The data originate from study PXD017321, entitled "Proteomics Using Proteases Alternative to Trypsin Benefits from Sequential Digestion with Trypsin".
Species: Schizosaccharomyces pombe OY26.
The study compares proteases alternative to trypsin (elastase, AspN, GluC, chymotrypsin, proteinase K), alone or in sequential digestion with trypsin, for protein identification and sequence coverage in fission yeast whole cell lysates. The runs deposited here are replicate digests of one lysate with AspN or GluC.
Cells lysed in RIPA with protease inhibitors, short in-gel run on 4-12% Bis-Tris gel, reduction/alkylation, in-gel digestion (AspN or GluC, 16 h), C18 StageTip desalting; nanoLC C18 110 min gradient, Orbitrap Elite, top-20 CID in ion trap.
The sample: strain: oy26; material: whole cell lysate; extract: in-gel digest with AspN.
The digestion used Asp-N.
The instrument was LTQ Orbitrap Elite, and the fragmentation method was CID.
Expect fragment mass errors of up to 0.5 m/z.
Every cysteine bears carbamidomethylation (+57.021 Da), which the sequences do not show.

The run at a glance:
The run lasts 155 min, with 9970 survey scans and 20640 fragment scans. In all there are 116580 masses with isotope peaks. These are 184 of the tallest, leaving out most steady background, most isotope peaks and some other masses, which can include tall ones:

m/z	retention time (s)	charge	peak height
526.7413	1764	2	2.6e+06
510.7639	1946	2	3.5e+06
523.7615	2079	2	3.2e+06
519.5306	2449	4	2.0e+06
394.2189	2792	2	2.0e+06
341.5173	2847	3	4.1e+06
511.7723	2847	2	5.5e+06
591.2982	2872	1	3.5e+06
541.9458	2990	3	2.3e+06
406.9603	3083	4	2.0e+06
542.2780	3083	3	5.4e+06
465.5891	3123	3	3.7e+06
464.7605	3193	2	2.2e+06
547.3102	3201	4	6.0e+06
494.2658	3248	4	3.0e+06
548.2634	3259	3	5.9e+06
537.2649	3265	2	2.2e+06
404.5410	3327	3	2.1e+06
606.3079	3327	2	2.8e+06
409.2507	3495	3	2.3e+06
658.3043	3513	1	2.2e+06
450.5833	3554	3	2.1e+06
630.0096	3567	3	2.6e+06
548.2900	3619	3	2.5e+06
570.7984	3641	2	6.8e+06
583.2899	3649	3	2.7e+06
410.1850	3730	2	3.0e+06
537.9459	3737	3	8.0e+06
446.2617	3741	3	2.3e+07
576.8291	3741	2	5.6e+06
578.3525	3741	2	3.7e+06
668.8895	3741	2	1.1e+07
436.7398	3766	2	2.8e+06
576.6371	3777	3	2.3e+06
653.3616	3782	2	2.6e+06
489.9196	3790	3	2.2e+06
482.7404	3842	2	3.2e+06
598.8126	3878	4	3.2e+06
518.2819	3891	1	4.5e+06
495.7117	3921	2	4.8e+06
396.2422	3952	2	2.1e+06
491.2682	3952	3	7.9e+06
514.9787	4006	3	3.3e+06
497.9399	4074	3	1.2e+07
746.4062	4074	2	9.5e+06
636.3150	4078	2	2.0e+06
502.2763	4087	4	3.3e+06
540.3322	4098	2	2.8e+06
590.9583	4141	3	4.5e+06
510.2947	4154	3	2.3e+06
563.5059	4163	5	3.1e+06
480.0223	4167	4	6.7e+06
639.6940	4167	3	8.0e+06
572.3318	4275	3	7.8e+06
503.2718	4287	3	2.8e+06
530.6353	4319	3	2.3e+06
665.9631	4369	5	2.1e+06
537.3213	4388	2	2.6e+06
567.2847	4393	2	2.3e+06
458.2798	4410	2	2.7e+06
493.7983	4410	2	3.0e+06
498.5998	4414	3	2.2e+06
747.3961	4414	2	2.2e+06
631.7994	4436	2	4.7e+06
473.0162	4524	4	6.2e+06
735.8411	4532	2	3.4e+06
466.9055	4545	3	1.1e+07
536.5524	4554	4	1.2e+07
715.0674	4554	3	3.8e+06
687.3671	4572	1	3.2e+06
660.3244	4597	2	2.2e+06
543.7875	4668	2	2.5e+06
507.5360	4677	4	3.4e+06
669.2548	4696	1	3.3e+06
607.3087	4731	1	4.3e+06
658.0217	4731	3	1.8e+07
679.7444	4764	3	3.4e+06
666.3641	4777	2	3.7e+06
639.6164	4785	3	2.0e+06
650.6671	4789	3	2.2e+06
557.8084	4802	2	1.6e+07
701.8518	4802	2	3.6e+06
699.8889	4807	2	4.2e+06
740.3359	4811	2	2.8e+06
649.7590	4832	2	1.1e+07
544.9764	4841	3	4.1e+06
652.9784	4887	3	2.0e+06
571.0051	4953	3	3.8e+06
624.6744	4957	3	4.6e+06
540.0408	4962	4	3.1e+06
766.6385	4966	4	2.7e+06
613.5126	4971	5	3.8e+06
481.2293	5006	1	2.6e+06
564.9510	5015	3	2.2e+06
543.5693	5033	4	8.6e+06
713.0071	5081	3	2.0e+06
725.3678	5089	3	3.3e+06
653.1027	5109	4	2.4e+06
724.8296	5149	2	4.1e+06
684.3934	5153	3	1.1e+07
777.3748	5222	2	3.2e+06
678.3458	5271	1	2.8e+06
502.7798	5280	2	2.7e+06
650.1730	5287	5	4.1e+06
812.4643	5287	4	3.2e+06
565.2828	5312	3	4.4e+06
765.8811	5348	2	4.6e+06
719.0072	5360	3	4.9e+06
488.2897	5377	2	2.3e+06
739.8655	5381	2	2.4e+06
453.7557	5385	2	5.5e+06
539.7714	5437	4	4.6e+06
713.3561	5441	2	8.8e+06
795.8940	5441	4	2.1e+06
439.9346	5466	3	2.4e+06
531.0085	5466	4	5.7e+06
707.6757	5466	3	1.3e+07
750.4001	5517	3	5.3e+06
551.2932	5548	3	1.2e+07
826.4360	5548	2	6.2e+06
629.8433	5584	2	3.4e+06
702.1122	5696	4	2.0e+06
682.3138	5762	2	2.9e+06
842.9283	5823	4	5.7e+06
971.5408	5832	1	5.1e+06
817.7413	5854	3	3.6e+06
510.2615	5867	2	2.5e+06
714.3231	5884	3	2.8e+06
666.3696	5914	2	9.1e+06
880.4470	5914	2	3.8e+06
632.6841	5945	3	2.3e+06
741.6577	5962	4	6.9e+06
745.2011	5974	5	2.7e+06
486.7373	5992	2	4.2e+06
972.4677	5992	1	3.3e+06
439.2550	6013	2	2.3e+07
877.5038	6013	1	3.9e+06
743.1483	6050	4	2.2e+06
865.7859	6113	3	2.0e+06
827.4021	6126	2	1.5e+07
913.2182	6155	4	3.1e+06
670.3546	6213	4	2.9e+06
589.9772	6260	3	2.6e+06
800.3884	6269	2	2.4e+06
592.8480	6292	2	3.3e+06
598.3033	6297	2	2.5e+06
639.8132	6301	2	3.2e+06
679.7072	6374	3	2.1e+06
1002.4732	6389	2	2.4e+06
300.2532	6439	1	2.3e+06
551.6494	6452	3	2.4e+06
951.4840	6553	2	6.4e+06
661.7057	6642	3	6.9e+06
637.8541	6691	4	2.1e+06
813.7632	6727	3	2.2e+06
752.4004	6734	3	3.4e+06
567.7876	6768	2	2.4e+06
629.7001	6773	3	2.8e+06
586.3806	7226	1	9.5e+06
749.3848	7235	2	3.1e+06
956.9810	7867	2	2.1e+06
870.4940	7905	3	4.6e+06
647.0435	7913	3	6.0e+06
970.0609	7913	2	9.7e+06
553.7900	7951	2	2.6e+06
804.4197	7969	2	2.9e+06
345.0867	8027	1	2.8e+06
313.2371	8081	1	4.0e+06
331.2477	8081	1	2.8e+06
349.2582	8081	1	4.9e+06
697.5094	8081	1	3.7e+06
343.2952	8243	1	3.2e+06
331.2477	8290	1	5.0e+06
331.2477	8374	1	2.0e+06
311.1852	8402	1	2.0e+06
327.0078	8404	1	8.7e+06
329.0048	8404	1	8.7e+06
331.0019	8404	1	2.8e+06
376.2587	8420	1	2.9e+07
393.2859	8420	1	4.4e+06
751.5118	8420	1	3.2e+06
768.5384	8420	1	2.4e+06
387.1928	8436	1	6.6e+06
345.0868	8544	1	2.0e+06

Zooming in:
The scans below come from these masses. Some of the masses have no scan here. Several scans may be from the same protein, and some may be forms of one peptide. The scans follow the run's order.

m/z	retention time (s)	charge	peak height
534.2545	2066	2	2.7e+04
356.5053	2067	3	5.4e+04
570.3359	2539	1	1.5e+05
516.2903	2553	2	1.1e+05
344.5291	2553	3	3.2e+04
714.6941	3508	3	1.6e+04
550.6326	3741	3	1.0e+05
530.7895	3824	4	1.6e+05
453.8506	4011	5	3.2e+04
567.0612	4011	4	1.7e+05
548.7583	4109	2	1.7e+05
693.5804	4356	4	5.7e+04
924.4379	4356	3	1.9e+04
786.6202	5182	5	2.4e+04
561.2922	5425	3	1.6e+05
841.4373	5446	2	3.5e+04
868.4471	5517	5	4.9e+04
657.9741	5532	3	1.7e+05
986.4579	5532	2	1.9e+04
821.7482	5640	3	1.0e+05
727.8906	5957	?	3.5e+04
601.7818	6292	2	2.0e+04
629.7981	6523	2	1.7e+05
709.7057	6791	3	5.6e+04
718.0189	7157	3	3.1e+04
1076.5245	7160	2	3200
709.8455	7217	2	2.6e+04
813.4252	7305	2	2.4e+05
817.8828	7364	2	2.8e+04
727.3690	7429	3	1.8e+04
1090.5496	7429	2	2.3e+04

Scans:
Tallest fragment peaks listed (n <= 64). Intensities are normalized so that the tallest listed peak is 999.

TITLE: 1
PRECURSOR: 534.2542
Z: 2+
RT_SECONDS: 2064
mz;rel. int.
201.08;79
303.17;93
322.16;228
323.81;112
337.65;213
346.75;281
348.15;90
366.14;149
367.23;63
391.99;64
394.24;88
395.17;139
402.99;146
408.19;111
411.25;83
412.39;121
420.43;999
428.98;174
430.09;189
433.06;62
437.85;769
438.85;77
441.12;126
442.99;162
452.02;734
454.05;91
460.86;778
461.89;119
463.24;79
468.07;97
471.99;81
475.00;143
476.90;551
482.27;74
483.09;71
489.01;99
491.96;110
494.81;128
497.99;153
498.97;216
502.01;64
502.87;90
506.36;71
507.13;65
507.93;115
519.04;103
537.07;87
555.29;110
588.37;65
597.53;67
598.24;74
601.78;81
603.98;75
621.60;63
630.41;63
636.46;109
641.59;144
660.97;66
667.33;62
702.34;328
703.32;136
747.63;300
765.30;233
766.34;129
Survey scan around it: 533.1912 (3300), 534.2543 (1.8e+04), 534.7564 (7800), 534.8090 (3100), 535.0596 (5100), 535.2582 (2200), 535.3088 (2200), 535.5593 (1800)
Proposed sequence: DIHNREHF
Chance of being right: 99%
Peak assignments:
ion	m/z
a2	201.08
y2	303.17
b3-H2O	348.15
b3	366.14
y6²⁺	420.43
b7²⁺	452.02
b4-NH3	463.24
y7²⁺	476.90
y4	588.37
b5	636.46
y5	702.34
y5+i	703.32
b6	765.30
b6+i	766.34

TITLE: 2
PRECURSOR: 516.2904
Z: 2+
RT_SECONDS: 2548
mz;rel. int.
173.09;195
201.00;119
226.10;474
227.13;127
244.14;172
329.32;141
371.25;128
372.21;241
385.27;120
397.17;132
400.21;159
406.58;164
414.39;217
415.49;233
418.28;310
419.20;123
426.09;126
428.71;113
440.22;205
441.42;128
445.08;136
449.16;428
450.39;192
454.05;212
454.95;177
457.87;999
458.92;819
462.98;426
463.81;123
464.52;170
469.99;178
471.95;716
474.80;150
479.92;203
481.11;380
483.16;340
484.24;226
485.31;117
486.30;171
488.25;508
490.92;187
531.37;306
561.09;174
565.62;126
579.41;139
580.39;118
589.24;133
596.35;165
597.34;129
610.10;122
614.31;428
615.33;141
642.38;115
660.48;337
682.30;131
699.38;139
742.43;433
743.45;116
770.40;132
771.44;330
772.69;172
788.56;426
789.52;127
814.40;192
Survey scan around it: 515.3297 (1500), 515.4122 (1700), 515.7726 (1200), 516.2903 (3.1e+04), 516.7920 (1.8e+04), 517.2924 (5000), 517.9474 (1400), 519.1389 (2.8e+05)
Proposed sequence: DKQELKSIA
Chance of being right: 99%
Peak assignments:
ion	m/z
b2-H2O	226.10
b2	244.14
b3	372.21
y4	418.28
y4+i	419.20
b8²⁺	471.95
y5	531.37
b5-H2O	596.35
b5	614.31
b5+i	615.33
y6-H2O	642.38
y6	660.48
b6	742.43
b6+i	743.45
y7	788.56
y7+i	789.52

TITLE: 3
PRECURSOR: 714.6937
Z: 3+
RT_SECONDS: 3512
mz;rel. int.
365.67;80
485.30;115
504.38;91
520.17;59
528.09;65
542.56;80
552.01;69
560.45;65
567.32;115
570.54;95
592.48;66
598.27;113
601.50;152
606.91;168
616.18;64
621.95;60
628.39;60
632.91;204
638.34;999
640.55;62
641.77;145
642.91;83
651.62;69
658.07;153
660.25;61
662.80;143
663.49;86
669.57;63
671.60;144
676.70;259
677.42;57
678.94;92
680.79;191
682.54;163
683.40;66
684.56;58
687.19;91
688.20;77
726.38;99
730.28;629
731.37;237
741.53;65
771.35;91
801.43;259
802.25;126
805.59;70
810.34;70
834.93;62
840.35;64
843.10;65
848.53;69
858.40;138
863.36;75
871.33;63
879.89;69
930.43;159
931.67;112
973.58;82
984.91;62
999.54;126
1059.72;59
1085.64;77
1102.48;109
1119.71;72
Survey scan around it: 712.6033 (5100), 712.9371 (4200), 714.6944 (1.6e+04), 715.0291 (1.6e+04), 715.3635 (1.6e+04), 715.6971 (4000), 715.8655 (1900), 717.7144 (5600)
Proposed sequence: SGIKIQVNENEEAPETAANK
Chance of being right: 99%
Peak assignments:
ion	m/z
y7²⁺	365.67
b9²⁺	485.30
b11²⁺	606.91
b12-NH3²⁺ or b12-H2O²⁺	662.80
b12²⁺	671.60
b7	726.38
y7	730.28
y7+i	731.37
y8	801.43
y8+i	802.25
b8	840.35
y9	930.43
y18²⁺	999.54

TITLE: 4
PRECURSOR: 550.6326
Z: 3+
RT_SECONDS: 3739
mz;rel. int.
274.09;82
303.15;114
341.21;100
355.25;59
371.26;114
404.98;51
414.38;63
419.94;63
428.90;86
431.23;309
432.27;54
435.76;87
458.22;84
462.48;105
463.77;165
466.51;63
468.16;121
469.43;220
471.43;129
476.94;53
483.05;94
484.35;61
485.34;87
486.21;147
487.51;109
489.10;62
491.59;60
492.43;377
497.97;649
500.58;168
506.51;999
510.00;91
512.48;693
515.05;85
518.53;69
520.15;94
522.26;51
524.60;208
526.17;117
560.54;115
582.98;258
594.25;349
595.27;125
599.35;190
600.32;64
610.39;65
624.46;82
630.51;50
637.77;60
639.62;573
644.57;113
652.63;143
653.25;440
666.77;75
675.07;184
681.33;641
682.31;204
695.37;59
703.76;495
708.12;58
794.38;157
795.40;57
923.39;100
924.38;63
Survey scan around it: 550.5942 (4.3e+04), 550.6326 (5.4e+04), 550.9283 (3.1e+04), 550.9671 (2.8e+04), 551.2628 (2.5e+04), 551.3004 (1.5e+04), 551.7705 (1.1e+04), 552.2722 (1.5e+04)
Proposed sequence: DEKLIKEISYQARG
Chance of being right: 99%
Peak assignments:
ion	m/z
y3	303.15
y6²⁺	341.21
b7²⁺	428.90
y4	431.23
y4+i	432.27
a4	458.22
y8²⁺	462.48
b8²⁺	485.34
b4	486.21
y13³⁺	512.48
y9²⁺	526.17
y10²⁺	582.98
y5	594.25
y5+i	595.27
b5	599.35
b5+i	600.32
b10²⁺	610.39
y11²⁺	639.62
y6	681.33
y6+i	682.31
y12²⁺	703.76
y7	794.38
y7+i	795.40
y8	923.39
y8+i	924.38

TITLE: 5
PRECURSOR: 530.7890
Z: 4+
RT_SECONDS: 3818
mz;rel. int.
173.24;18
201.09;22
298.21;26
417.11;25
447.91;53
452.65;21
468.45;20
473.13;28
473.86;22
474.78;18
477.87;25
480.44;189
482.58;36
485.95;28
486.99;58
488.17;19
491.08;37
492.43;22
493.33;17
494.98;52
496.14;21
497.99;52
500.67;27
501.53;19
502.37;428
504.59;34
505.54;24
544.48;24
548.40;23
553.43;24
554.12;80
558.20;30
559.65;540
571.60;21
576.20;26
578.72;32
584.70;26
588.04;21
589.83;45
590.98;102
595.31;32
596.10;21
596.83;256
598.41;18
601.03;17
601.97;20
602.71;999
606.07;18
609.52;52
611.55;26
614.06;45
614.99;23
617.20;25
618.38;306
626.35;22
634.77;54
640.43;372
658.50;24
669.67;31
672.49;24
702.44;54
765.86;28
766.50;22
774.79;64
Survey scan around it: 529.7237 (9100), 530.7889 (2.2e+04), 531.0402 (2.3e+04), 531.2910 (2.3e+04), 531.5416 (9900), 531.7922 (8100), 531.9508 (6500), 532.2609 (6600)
Proposed sequence: DSIEKSNLNRQFLFRPR
Chance of being right: 75%
Peak assignments:
ion	m/z
y13³⁺	559.65
y14-NH3³⁺ or y14-H2O³⁺	596.83
y14³⁺	602.71
y15³⁺	640.43

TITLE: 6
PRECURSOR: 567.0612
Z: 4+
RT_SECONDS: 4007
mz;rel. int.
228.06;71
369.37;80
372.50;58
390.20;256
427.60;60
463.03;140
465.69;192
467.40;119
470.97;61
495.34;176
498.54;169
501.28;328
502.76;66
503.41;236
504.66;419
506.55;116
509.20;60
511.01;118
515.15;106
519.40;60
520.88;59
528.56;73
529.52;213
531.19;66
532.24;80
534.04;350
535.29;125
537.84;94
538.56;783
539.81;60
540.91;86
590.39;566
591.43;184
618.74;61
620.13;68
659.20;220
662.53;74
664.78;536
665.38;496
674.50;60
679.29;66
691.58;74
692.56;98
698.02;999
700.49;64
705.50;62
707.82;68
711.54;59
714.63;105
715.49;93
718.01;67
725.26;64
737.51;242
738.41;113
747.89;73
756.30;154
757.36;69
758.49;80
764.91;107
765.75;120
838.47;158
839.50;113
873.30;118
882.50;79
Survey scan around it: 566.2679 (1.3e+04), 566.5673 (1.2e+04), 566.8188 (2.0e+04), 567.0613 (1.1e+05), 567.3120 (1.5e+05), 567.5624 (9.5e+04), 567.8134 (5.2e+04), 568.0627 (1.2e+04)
Proposed sequence: DGTPRKVEVKGPYTFSIGSVK
Chance of being right: 99%
Peak assignments:
ion	m/z
y4	390.20
y9²⁺	501.28
y5	503.41
y14³⁺	504.66
b5-H2O	509.20
y15³⁺	537.84
y6	590.39
y6+i	591.43
y18³⁺	664.78
b13²⁺	714.63
y7	737.51
y7+i	738.41
b14²⁺	764.91
y8	838.47

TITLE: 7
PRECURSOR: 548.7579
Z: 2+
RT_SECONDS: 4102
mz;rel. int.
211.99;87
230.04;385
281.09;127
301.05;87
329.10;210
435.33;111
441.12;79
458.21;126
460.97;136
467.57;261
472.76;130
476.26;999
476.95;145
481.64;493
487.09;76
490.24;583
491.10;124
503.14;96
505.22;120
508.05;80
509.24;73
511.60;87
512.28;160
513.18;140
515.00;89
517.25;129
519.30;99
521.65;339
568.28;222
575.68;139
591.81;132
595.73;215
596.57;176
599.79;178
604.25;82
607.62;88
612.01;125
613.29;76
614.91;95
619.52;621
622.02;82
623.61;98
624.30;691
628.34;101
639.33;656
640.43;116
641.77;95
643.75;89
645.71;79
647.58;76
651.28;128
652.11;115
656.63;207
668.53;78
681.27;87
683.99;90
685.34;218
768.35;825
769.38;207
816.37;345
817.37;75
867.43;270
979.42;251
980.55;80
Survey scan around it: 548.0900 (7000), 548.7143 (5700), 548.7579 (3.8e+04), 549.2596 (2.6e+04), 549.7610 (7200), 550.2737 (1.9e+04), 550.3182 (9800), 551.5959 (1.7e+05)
Proposed sequence: DNVEARMYV
Chance of being right: 99%
Peak assignments:
ion	m/z
b2-H2O	211.99
b2	230.04
y2	281.09
a3	301.05
b3	329.10
b4-NH3	441.12
b4	458.21
b8²⁺	490.24
b5-NH3	512.28
y4	568.28
y5	639.33
y5+i	640.43
b6	685.34
y6	768.35
y6+i	769.38
b7	816.37
b7+i	817.37
y7	867.43
b8	979.42
b8+i	980.55

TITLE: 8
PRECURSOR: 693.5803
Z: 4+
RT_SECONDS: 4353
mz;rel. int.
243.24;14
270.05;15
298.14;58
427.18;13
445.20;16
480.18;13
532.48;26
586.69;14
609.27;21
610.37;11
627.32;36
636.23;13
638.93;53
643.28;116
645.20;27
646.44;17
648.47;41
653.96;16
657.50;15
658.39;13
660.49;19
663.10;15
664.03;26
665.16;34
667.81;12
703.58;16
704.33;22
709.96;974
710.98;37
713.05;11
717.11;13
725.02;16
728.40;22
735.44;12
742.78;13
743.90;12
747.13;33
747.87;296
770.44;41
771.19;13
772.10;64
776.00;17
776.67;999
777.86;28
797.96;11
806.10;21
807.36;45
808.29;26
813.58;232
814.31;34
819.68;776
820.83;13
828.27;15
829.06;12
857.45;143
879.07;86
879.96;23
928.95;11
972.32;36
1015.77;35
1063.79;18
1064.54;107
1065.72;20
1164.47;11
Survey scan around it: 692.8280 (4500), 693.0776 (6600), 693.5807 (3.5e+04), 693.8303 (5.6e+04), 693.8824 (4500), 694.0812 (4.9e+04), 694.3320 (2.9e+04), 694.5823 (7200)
Proposed sequence: DSLESLPSSVTISEETCKPRGCRY
Chance of being right: 99%
Peak assignments:
ion	m/z
b3-H2O	298.14
b5	532.48
b6-H2O	627.32
b6	645.20
y16³⁺	648.47
y10²⁺	664.03
y18³⁺	709.96
y11²⁺	728.40
y12²⁺	772.10
y20³⁺	776.67
y21-H2O³⁺	813.58
y21³⁺	819.68
y22³⁺	857.45
y14²⁺	879.07
y16²⁺	972.32

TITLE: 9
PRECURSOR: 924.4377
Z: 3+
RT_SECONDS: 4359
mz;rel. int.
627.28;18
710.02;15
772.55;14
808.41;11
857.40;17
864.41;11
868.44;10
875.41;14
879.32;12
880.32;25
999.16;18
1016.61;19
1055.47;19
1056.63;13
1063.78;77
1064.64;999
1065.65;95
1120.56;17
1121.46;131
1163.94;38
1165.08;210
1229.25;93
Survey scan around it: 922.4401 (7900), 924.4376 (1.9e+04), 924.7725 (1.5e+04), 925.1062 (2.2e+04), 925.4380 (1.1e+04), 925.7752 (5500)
Proposed sequence: DSLESLPSSVTISEETCKPRGCRY
Chance of being right: 90%
Peak assignments:
ion	m/z
y23-H2O³⁺	880.32
y18²⁺	1063.78
y20²⁺	1163.94

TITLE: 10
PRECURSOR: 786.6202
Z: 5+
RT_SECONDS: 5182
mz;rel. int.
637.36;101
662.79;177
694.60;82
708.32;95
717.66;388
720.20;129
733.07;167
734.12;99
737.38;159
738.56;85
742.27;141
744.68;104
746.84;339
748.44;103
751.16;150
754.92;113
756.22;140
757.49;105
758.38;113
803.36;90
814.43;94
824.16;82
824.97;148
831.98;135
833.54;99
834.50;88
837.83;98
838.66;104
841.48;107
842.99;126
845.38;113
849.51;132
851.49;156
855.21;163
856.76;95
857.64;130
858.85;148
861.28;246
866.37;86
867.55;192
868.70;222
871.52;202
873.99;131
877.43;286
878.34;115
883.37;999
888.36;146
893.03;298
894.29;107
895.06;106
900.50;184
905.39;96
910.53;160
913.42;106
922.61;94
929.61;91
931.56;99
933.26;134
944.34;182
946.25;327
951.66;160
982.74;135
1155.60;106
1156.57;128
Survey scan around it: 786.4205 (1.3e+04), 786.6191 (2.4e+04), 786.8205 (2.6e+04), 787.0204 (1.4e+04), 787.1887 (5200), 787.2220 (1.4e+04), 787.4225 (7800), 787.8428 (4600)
Proposed sequence: DFVKFTEVKGMPGLNDGTPRKVEVKGPYTFSIGSVK selected as M+1
Chance of being right: 90%
Peak assignments:
ion	m/z
b5	637.36
y20³⁺	717.66
y7	737.38
y7+i	738.56
b7	867.55
y11	1155.60

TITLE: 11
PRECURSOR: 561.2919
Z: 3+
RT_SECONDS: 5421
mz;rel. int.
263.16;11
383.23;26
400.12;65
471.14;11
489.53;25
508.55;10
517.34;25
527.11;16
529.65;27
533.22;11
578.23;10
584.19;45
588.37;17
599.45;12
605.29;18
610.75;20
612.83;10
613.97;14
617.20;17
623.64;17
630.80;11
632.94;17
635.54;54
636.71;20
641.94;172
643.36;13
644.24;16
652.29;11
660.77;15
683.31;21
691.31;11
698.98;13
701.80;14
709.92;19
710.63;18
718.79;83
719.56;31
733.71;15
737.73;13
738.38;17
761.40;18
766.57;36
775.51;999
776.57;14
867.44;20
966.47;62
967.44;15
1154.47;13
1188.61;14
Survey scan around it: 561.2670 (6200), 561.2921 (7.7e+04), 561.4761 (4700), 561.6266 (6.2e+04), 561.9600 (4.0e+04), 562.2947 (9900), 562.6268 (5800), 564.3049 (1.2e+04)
Proposed sequence: DFVKFTEVKGMPGLN
Chance of being right: 99%
Peak assignments:
ion	m/z
y4-NH3	383.23
y4	400.12
b11²⁺	641.94
b13²⁺	718.79
b14-H2O²⁺	766.57
b14²⁺	775.51
b7	867.44
b8	966.47
b8+i	967.44

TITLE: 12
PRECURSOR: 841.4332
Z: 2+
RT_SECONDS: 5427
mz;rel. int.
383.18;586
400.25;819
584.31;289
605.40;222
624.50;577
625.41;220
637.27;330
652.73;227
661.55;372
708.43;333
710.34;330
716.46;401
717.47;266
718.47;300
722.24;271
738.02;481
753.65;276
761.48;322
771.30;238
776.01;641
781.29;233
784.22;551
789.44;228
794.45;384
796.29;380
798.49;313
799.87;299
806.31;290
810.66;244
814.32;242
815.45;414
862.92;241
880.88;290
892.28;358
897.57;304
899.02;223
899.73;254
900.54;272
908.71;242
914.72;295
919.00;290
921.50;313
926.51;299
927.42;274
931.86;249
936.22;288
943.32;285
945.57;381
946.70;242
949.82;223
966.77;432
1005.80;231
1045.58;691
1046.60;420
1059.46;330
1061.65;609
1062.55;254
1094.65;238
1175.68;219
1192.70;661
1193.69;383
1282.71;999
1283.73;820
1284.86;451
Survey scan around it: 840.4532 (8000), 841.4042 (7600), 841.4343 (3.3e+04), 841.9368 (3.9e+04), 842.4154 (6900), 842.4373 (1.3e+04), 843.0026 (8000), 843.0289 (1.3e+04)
Proposed sequence: DFVKFTEVKGMPGLN
Chance of being right: 99%
Peak assignments:
ion	m/z
y4	400.25
b5	637.27
y7	716.46
y14²⁺	784.22
y8	815.45
y9-H2O	926.51
y10	1045.58
y10+i	1046.60
b9	1094.65
y11	1192.70
y11+i	1193.69
b11	1282.71
b11+i	1283.73

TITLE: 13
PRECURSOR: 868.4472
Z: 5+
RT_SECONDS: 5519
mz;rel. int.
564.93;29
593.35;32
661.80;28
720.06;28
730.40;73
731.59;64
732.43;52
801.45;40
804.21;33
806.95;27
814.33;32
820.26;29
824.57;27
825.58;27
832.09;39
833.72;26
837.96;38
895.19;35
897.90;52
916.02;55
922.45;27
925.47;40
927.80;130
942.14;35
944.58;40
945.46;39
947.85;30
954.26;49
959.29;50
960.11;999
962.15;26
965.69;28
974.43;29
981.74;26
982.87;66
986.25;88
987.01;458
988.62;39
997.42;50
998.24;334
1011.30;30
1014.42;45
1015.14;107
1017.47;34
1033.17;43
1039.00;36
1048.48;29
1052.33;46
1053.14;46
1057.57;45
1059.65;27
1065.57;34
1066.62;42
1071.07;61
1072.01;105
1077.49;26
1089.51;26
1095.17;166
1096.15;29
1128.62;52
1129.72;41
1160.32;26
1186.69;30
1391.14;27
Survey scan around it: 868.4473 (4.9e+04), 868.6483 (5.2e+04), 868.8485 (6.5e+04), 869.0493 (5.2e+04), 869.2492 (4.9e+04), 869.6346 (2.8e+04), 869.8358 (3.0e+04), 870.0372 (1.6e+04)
Proposed sequence: DPAIYERVLAGYNPPPFAPKSGIKIQVNENEEAPETAANK
Chance of being right: 90%
Peak assignments:
ion	m/z
y7	730.40
y8	801.45
b8	944.58
b18²⁺	986.25
b9	1057.57
y10	1059.65
y20²⁺	1072.01
b10	1128.62
b10+i	1129.72

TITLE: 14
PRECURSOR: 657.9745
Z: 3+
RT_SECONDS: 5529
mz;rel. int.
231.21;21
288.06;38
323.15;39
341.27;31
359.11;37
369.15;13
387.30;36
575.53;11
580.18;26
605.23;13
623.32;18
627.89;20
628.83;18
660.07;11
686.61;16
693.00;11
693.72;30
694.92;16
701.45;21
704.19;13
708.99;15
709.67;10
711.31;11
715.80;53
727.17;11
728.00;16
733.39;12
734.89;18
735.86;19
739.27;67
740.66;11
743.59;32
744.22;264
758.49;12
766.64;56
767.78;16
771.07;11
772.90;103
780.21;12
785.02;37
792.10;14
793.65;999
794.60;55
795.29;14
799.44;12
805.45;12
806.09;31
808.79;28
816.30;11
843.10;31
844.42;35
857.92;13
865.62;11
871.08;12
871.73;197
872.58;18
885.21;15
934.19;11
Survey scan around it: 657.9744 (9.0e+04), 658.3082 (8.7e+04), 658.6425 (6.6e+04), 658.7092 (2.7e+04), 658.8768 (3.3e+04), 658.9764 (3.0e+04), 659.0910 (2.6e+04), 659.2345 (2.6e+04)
Proposed sequence: DDGVVTMLEETRHGLENG
Chance of being right: 90%
Peak assignments:
ion	m/z
b2	231.21
b3	288.06
b4	387.30
y12²⁺	693.72
y13²⁺	744.22
y14²⁺	793.65
y15²⁺	843.10
y16²⁺	871.73

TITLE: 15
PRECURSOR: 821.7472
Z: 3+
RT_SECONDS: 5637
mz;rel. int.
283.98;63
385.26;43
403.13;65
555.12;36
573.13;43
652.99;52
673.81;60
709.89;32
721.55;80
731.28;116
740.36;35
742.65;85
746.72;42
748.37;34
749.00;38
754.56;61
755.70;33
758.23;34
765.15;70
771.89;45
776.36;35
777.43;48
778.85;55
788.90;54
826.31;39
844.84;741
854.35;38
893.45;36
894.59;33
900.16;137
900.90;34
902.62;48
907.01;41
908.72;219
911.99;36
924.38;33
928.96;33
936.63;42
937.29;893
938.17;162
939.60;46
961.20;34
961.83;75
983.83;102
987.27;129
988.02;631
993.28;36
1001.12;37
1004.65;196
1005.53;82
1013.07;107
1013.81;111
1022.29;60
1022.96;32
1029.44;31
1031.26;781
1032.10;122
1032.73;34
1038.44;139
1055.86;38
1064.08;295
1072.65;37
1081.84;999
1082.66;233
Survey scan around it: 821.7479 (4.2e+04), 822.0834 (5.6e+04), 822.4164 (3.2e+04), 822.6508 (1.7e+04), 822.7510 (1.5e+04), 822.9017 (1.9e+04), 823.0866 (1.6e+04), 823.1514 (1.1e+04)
Proposed sequence: DSVTSTGQPFWSGPKRAPTPLSF
Chance of being right: 90%
Peak assignments:
ion	m/z
b4	403.13
y20³⁺	721.55
b8	776.36
y15²⁺	844.84
y16²⁺	908.72
y17²⁺	937.29
y18²⁺	987.27
b19²⁺	1001.12
y19²⁺	1031.26
y20²⁺	1081.84

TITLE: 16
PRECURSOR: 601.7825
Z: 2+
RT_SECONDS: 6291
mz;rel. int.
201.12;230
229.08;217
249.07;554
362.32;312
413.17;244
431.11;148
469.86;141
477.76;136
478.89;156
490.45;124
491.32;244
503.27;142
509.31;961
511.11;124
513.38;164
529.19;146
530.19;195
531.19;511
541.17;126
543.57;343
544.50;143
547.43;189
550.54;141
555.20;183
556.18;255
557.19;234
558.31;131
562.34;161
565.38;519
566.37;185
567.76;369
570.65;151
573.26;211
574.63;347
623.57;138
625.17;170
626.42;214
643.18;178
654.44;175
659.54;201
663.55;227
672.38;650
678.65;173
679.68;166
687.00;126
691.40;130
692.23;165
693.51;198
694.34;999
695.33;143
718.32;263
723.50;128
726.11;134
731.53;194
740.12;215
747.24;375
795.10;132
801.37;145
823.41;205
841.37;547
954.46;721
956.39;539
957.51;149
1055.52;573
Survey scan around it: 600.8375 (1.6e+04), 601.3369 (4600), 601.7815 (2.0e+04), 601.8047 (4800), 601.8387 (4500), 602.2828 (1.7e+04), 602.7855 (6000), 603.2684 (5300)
Proposed sequence: DLSSQYFLTE
Chance of being right: 99%
Peak assignments:
ion	m/z
a2	201.12
b2	229.08
y2	249.07
y3	362.32
a5	503.27
y4	509.31
b5	531.19
y5	672.38
b6	694.34
b6+i	695.33
b7-H2O	823.41
b7	841.37
b8	954.46
b9	1055.52

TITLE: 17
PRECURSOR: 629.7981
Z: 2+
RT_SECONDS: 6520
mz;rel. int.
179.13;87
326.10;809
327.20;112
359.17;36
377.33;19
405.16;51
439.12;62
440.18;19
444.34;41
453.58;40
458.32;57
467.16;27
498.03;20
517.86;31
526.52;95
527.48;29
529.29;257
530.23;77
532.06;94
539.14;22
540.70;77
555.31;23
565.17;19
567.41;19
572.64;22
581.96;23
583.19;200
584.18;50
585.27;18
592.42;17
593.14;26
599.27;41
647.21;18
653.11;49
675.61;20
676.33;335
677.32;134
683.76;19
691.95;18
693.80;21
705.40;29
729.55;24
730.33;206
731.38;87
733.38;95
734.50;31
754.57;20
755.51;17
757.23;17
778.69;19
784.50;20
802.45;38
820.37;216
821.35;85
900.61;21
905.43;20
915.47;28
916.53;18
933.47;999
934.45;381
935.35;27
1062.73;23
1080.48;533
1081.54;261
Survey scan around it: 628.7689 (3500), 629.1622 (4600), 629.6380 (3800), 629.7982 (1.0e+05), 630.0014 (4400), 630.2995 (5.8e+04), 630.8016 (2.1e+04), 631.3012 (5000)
Proposed sequence: DSRGLFGSIFC
Chance of being right: 99%
Peak assignments:
ion	m/z
y1	179.13
y2	326.10
b3	359.17
y3	439.12
y3+i	440.18
b5	529.29
b5+i	530.23
y5	583.19
y5+i	584.18
b6	676.33
b6+i	677.32
a7	705.40
y6	730.33
y6+i	731.38
b7	733.38
b7+i	734.50
b8-H2O	802.45
b8	820.37
b8+i	821.35
b9-H2O	915.47
b9	933.47
b9+i	934.45
b10	1080.48
b10+i	1081.54

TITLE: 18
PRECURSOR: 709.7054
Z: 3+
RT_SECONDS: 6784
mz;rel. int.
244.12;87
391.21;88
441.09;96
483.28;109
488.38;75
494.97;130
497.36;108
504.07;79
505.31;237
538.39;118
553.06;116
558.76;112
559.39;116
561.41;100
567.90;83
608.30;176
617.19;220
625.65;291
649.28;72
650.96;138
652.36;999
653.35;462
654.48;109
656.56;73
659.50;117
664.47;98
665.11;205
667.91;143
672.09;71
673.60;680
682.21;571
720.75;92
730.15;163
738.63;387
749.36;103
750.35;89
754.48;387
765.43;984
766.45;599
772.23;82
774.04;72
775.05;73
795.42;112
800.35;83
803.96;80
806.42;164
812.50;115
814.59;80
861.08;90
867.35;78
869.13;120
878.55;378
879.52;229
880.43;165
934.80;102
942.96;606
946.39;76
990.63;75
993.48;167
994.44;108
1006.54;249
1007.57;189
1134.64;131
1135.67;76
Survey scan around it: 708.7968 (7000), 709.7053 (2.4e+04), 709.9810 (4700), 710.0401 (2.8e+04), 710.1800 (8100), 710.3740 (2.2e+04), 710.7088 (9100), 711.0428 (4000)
Proposed sequence: DKFFNNNIQQLLFNFPK
Chance of being right: 99%
Peak assignments:
ion	m/z
b2 or y2	244.12
y3 or b3	391.21
b8²⁺	497.36
y8²⁺	504.07
y4	505.31
b4	538.39
b9²⁺	561.41
y9²⁺	567.90
b10²⁺	625.65
y5 or b5	652.36
b11²⁺	682.21
y12²⁺ or b12²⁺	738.63
b6-NH3	749.36
y6	765.43
y13²⁺	795.42
y14²⁺ or b14²⁺	869.13
y7	878.55
y7+i	879.52
b15²⁺ or y15²⁺	942.96
b8	993.48
b8+i	994.44
y8 or y16²⁺	1006.54
y9	1134.64
y9+i	1135.67

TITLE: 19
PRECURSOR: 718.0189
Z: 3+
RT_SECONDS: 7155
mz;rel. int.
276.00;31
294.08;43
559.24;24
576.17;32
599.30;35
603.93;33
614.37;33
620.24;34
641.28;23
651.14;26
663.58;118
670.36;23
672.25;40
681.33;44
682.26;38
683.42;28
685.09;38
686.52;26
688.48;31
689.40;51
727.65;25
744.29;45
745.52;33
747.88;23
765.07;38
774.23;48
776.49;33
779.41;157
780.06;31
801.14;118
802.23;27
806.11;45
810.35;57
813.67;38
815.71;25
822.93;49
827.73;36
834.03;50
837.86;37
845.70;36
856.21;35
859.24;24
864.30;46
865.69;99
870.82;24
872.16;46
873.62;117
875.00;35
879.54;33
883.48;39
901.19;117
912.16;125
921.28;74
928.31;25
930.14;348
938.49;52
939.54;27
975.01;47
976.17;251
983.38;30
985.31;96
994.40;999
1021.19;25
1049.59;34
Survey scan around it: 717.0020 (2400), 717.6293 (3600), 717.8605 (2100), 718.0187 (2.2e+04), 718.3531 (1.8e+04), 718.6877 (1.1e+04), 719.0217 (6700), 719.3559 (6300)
Proposed sequence: DAAEFFEFCKKIASTLQF
Chance of being right: 99%
Peak assignments:
ion	m/z
y2	294.08
b6	681.33
y7	779.41
y13-H2O²⁺	801.14
b7	810.35
b15²⁺	873.62
y14²⁺	883.48
b16²⁺	930.14
b17²⁺	994.40

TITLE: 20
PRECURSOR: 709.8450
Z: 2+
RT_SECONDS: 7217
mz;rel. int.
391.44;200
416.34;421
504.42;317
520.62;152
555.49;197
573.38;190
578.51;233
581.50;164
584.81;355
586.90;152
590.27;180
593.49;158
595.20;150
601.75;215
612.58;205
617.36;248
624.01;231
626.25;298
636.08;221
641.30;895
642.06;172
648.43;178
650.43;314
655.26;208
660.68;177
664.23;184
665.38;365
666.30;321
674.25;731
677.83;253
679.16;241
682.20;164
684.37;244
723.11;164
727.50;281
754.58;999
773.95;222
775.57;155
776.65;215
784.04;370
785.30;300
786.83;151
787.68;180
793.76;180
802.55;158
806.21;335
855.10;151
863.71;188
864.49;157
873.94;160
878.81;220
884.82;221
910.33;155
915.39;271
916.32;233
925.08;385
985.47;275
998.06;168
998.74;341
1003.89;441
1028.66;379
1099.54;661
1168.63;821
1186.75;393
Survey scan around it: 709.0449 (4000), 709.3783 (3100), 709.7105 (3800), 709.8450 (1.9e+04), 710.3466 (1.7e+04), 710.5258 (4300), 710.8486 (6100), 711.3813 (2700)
Proposed sequence: DGNEPLTGMIASIT
Chance of being right: 99%
Peak assignments:
ion	m/z
y4	391.44
b4	416.34
y5	504.42
b6	626.25
b7	727.50
y8-H2O	775.57
b9	915.39
y10	1003.89
b10	1028.66
b11	1099.54
b12-H2O	1168.63
b12	1186.75

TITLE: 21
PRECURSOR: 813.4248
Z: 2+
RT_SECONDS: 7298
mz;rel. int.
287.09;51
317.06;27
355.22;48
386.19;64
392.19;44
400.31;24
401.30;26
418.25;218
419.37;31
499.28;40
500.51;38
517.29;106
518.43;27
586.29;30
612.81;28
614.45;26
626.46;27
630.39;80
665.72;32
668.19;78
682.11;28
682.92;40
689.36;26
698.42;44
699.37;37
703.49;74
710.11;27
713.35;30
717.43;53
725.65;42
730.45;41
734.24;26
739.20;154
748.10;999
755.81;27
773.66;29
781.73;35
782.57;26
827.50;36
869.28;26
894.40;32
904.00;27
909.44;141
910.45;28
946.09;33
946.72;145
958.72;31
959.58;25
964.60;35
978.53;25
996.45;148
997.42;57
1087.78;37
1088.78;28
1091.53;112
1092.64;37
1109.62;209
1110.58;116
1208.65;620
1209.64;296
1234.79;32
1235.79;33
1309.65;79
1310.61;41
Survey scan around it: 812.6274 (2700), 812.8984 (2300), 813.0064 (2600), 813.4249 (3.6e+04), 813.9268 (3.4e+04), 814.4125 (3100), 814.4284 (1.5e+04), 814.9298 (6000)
Proposed sequence: DEFFEKLSLVTNAL
Chance of being right: 99%
Peak assignments:
ion	m/z
y3	317.06
b3	392.19
y4-H2O	400.31
y4-NH3	401.30
y4	418.25
y4+i	419.37
y5-H2O	499.28
y5	517.29
y5+i	518.43
y6	630.39
b5	668.19
y7	717.43
b13²⁺	748.10
b7	909.44
b7+i	910.45
y9	958.72
b8-H2O	978.53
b8	996.45
b8+i	997.42
y10	1087.78
y10+i	1088.78
b9-H2O	1091.53
b9	1109.62
b9+i	1110.58
b10	1208.65
b10+i	1209.64
y11	1234.79
b11	1309.65
b11+i	1310.61

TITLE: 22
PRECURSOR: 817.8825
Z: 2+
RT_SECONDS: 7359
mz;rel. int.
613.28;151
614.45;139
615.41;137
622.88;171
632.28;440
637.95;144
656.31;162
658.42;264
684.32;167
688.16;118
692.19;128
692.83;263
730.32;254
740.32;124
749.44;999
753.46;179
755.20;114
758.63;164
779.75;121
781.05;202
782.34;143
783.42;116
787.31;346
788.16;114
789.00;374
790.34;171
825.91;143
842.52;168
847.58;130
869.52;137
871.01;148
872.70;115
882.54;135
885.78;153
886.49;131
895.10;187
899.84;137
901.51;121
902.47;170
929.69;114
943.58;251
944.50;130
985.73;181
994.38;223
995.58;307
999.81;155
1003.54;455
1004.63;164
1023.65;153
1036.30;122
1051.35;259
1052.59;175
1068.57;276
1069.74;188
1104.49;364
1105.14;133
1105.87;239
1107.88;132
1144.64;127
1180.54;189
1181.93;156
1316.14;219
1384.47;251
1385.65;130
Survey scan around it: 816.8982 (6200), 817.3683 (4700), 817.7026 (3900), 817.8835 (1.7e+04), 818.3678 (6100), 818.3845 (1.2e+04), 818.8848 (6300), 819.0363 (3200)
Against scan 20, this peptide measures about 216.08 Da heavier. The peaks in common include that scan's y10. Shifted by that mass: that scan's b4 to 632.28 (b6 here), b6 to 842.52 (b8 here), b7 to 943.58 (b9 here).
Proposed sequence: DTDGNEPLTGMIASIT
Chance of being right: 60%
Peak assignments:
ion	m/z
b6	632.28
b8	842.52
b9	943.58
b9+i	944.50
y10	1003.54
y10+i	1004.63

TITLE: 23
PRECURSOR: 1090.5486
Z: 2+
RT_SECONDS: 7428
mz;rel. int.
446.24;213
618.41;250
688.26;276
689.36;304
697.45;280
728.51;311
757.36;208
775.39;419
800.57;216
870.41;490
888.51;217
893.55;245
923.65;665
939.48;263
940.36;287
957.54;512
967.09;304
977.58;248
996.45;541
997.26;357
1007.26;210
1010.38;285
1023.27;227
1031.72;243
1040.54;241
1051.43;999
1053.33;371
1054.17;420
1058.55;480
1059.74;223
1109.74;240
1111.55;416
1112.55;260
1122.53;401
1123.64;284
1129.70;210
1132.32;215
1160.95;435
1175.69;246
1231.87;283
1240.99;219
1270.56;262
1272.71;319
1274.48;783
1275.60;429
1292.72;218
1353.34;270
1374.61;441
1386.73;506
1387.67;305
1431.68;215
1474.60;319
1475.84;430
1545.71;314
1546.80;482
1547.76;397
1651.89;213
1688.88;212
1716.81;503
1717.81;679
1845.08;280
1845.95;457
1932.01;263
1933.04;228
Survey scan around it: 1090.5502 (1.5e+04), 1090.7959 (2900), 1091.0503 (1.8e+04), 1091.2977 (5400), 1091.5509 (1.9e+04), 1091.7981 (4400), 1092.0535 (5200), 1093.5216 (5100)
Proposed sequence: DFIVAAASLYAFNYGLKSET
Chance of being right: 90%
Peak assignments:
ion	m/z
y4-H2O	446.24
b7	688.26
b8-H2O	757.36
b8	775.39
b9-H2O	870.41
b9	888.51
y9-H2O	1040.54
b10	1051.43
y9	1058.55
y9+i	1059.74
b11	1122.53
b11+i	1123.64
y10	1129.70
y11	1292.72
b14	1546.80
b14+i	1547.76
a16 or y16-NH3	1688.88
b16	1716.81
b17	1845.08
b18	1932.01
b18+i	1933.04

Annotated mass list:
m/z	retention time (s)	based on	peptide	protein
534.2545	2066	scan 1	DIHNREHF	ptr3
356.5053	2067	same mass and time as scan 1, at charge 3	DIHNREHF	ptr3
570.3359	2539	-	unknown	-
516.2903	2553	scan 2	DKQELKSIA	ptr3
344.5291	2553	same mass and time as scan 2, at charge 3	DKQELKSIA	ptr3
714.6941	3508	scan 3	SGIKIQVNENEEAPETAANK	ptr3
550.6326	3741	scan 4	DEKLIKEISYQARG	ptr3
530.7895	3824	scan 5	DSIEKSNLNRQFLFRPR (uncertain)	ptr3, if the peptide is right
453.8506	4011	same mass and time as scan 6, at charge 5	DGTPRKVEVKGPYTFSIGSVK	ptr3
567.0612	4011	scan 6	DGTPRKVEVKGPYTFSIGSVK	ptr3
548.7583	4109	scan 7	DNVEARMYV	ptr3
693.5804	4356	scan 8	DSLESLPSSVTISEETCKPRGCRY	ptr3
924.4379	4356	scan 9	DSLESLPSSVTISEETCKPRGCRY	ptr3
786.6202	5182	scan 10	DFVKFTEVKGMPGLNDGTPRKVEVKGPYTFSIGSVK selected as M+1	ptr3
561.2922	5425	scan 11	DFVKFTEVKGMPGLN	ptr3
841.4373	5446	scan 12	DFVKFTEVKGMPGLN	ptr3
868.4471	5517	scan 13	DPAIYERVLAGYNPPPFAPKSGIKIQVNENEEAPETAANK	ptr3
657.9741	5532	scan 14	DDGVVTMLEETRHGLENG	ptr3
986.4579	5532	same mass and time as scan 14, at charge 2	DDGVVTMLEETRHGLENG	ptr3
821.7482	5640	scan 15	DSVTSTGQPFWSGPKRAPTPLSF	ptr3
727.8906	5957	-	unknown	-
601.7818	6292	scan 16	DLSSQYFLTE	ptr3
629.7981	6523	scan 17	DSRGLFGSIFC	ptr3
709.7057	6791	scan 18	DKFFNNNIQQLLFNFPK	ptr3
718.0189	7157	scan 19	DAAEFFEFCKKIASTLQF	ptr3
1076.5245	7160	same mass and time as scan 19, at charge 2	DAAEFFEFCKKIASTLQF	ptr3
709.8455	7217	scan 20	DGNEPLTGMIASIT	ptr3
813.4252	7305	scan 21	DEFFEKLSLVTNAL	ptr3
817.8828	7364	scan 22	DTDGNEPLTGMIASIT (uncertain)	ptr3, if the peptide is right
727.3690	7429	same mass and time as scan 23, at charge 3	DFIVAAASLYAFNYGLKSET	ptr3
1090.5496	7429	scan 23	DFIVAAASLYAFNYGLKSET	ptr3

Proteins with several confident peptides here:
- Scans 1, 2, 3, 4, 6, 7, 8, 9, 10, 11, 12, 13, 14, 15, 16, 17, 18, 19, 20, 21 and 23: 19 peptides of Ubiquitin-activating enzyme E1 1 (ptr3, O94609). These scans cover residues 76-85, 154-164, 176-243, 317-334, 339-352, 387-410, 523-545 and 675-791 of its 1012 residues. Scans 5 and 22 may belong here too.